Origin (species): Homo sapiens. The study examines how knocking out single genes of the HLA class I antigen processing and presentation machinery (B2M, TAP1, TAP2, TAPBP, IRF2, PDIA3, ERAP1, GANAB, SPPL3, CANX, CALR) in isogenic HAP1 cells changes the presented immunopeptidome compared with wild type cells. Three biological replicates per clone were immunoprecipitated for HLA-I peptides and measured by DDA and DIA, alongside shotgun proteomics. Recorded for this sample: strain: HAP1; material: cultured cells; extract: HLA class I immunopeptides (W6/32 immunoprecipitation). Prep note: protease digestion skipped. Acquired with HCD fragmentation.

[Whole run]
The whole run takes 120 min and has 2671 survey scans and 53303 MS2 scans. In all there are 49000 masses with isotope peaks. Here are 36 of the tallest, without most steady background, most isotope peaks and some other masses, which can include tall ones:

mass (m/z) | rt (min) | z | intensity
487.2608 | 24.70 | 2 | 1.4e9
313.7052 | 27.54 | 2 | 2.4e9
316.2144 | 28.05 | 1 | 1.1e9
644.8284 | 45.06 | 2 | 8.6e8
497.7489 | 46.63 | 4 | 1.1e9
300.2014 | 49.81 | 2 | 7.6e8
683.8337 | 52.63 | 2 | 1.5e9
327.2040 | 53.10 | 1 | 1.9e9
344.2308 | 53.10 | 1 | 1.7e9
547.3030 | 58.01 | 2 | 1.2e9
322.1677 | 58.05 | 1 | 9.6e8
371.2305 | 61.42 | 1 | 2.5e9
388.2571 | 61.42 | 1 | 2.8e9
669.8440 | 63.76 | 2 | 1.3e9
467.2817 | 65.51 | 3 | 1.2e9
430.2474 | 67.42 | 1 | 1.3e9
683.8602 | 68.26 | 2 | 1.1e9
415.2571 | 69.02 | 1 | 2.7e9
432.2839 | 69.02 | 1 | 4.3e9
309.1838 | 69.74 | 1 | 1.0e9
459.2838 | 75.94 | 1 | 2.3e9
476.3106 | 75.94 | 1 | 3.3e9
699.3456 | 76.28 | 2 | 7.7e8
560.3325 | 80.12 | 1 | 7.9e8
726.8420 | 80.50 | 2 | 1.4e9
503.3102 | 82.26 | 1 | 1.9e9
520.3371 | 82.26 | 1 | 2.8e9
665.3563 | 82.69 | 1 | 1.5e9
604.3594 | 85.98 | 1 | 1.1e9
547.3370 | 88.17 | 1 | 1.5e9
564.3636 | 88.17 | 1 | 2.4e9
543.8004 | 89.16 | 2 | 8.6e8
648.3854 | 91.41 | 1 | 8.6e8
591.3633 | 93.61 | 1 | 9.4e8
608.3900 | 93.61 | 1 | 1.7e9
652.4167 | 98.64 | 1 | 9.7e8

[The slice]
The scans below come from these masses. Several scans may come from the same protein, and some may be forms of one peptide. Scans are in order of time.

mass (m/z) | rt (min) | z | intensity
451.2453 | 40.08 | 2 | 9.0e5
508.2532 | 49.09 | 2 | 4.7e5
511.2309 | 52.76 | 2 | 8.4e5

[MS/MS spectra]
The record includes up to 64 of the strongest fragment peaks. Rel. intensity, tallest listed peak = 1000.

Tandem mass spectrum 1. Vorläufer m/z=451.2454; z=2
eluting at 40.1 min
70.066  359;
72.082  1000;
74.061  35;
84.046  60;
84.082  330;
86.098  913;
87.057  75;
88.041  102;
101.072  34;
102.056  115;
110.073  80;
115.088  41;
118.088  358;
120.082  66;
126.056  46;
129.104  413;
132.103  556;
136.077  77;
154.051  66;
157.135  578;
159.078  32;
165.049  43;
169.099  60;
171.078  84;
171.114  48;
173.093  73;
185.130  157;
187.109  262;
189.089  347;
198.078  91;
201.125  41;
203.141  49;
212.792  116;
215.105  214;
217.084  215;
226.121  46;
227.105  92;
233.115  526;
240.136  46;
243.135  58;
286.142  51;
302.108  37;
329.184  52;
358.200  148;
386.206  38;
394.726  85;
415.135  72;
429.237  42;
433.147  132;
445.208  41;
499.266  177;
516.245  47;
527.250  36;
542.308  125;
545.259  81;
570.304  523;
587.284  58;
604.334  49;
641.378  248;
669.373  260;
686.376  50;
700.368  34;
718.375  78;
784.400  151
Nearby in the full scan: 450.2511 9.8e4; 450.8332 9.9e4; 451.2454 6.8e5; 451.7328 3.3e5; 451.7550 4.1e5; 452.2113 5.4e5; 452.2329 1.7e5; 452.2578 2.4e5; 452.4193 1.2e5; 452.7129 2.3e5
Sequences that fit:
1) REAAAAVDV (firm)
Source protein: Disco-interacting protein 2 homolog B (DIP2B, Q9P265) (or a close relative)
Identified fragments: imm. V 72.082, imm. E-H2O 84.046, imm. D 88.041, imm. E 102.056, y1 118.088, y2-H2O 215.105, y2 233.115, int(AVD) 286.142, b5 499.266, a6 542.308, b6 570.304, a7 641.378, b7 669.373, b8 784.400

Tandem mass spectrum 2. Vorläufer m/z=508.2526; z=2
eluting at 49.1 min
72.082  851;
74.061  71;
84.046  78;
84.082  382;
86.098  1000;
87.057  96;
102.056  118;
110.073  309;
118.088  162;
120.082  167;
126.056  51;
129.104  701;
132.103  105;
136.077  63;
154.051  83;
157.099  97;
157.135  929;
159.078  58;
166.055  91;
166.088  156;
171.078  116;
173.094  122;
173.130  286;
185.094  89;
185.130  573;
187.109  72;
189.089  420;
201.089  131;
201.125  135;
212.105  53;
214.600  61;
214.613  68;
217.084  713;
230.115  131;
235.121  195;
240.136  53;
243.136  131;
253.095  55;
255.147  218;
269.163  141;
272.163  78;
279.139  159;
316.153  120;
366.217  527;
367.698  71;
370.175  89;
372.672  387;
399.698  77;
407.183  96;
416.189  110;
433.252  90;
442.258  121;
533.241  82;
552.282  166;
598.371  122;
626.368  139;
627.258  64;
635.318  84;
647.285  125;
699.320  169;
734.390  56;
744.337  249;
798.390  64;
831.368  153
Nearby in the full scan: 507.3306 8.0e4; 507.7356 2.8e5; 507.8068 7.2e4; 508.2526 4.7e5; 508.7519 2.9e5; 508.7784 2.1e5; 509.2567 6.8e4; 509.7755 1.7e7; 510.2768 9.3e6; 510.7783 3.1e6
Sequences that fit:
1) ALSPNYDHV (firm)
Source protein: Eukaryotic translation initiation factor 3 subunit I (EIF3I, Q13347)
Identified fragments: imm. V 72.082, imm. L/I 86.098, imm. N 87.057, imm. H 110.073, y1 118.088, imm. Y 136.077, int(SP-CO) 157.099, a2 157.135, int(LS-CO) 173.130, int(SP) 185.094, b2 185.130, int(LS) 201.125, int(PN) 212.105, int(DH) 253.095, y2 255.147, b3 272.163, y3 370.175, y6(2+) 372.672, y7-H2O(2+) 407.183, y7(2+) 416.189, y4 533.241, int(PNYDH) 627.258, y5 647.285, y6 744.337, y7 831.368

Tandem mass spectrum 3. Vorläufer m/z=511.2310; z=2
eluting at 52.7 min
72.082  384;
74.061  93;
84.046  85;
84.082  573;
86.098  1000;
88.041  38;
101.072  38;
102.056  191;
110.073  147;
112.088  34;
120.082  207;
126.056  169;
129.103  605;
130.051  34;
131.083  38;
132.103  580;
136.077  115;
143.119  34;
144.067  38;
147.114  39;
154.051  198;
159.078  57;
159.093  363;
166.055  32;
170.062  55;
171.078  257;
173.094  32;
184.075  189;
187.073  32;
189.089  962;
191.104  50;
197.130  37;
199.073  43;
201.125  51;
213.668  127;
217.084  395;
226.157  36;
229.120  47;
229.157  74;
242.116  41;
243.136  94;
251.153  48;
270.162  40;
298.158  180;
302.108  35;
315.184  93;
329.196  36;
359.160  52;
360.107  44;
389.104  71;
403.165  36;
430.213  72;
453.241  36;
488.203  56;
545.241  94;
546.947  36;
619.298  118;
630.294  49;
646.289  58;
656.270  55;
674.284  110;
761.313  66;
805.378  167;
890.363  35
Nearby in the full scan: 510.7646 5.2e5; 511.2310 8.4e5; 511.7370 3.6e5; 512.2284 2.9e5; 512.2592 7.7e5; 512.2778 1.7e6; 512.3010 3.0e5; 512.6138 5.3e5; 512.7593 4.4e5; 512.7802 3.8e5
Sequences that fit:
1) SEWKDDEL (good)
Source protein: E3 ubiquitin-protein ligase MGRN1 (MGRN1, O60291)
Identified fragments: imm. E-H2O 84.046, imm. K-NH3 84.082, imm. L/I 86.098, imm. D 88.041, imm. E 102.056, y1 132.103, imm. W 159.093, a2 189.089, b2-H2O 199.073, b2 217.084, y2-H2O 243.136, int(WK) 315.184, int(KDD) 359.160, int(DDE) 360.107, b3 403.165, int(WKD) 430.213, int(KDDE) 488.203, int(WKDD) 545.241, y5 619.298, b5 646.289, b6 761.313, y6 805.378, b7 890.363

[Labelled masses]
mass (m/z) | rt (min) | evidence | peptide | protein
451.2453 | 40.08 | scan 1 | REAAAAVDV | DIP2B (or a close relative)
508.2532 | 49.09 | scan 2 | ALSPNYDHV | EIF3I
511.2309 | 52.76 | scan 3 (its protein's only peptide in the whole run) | SEWKDDEL | MGRN1 (rests on one peptide)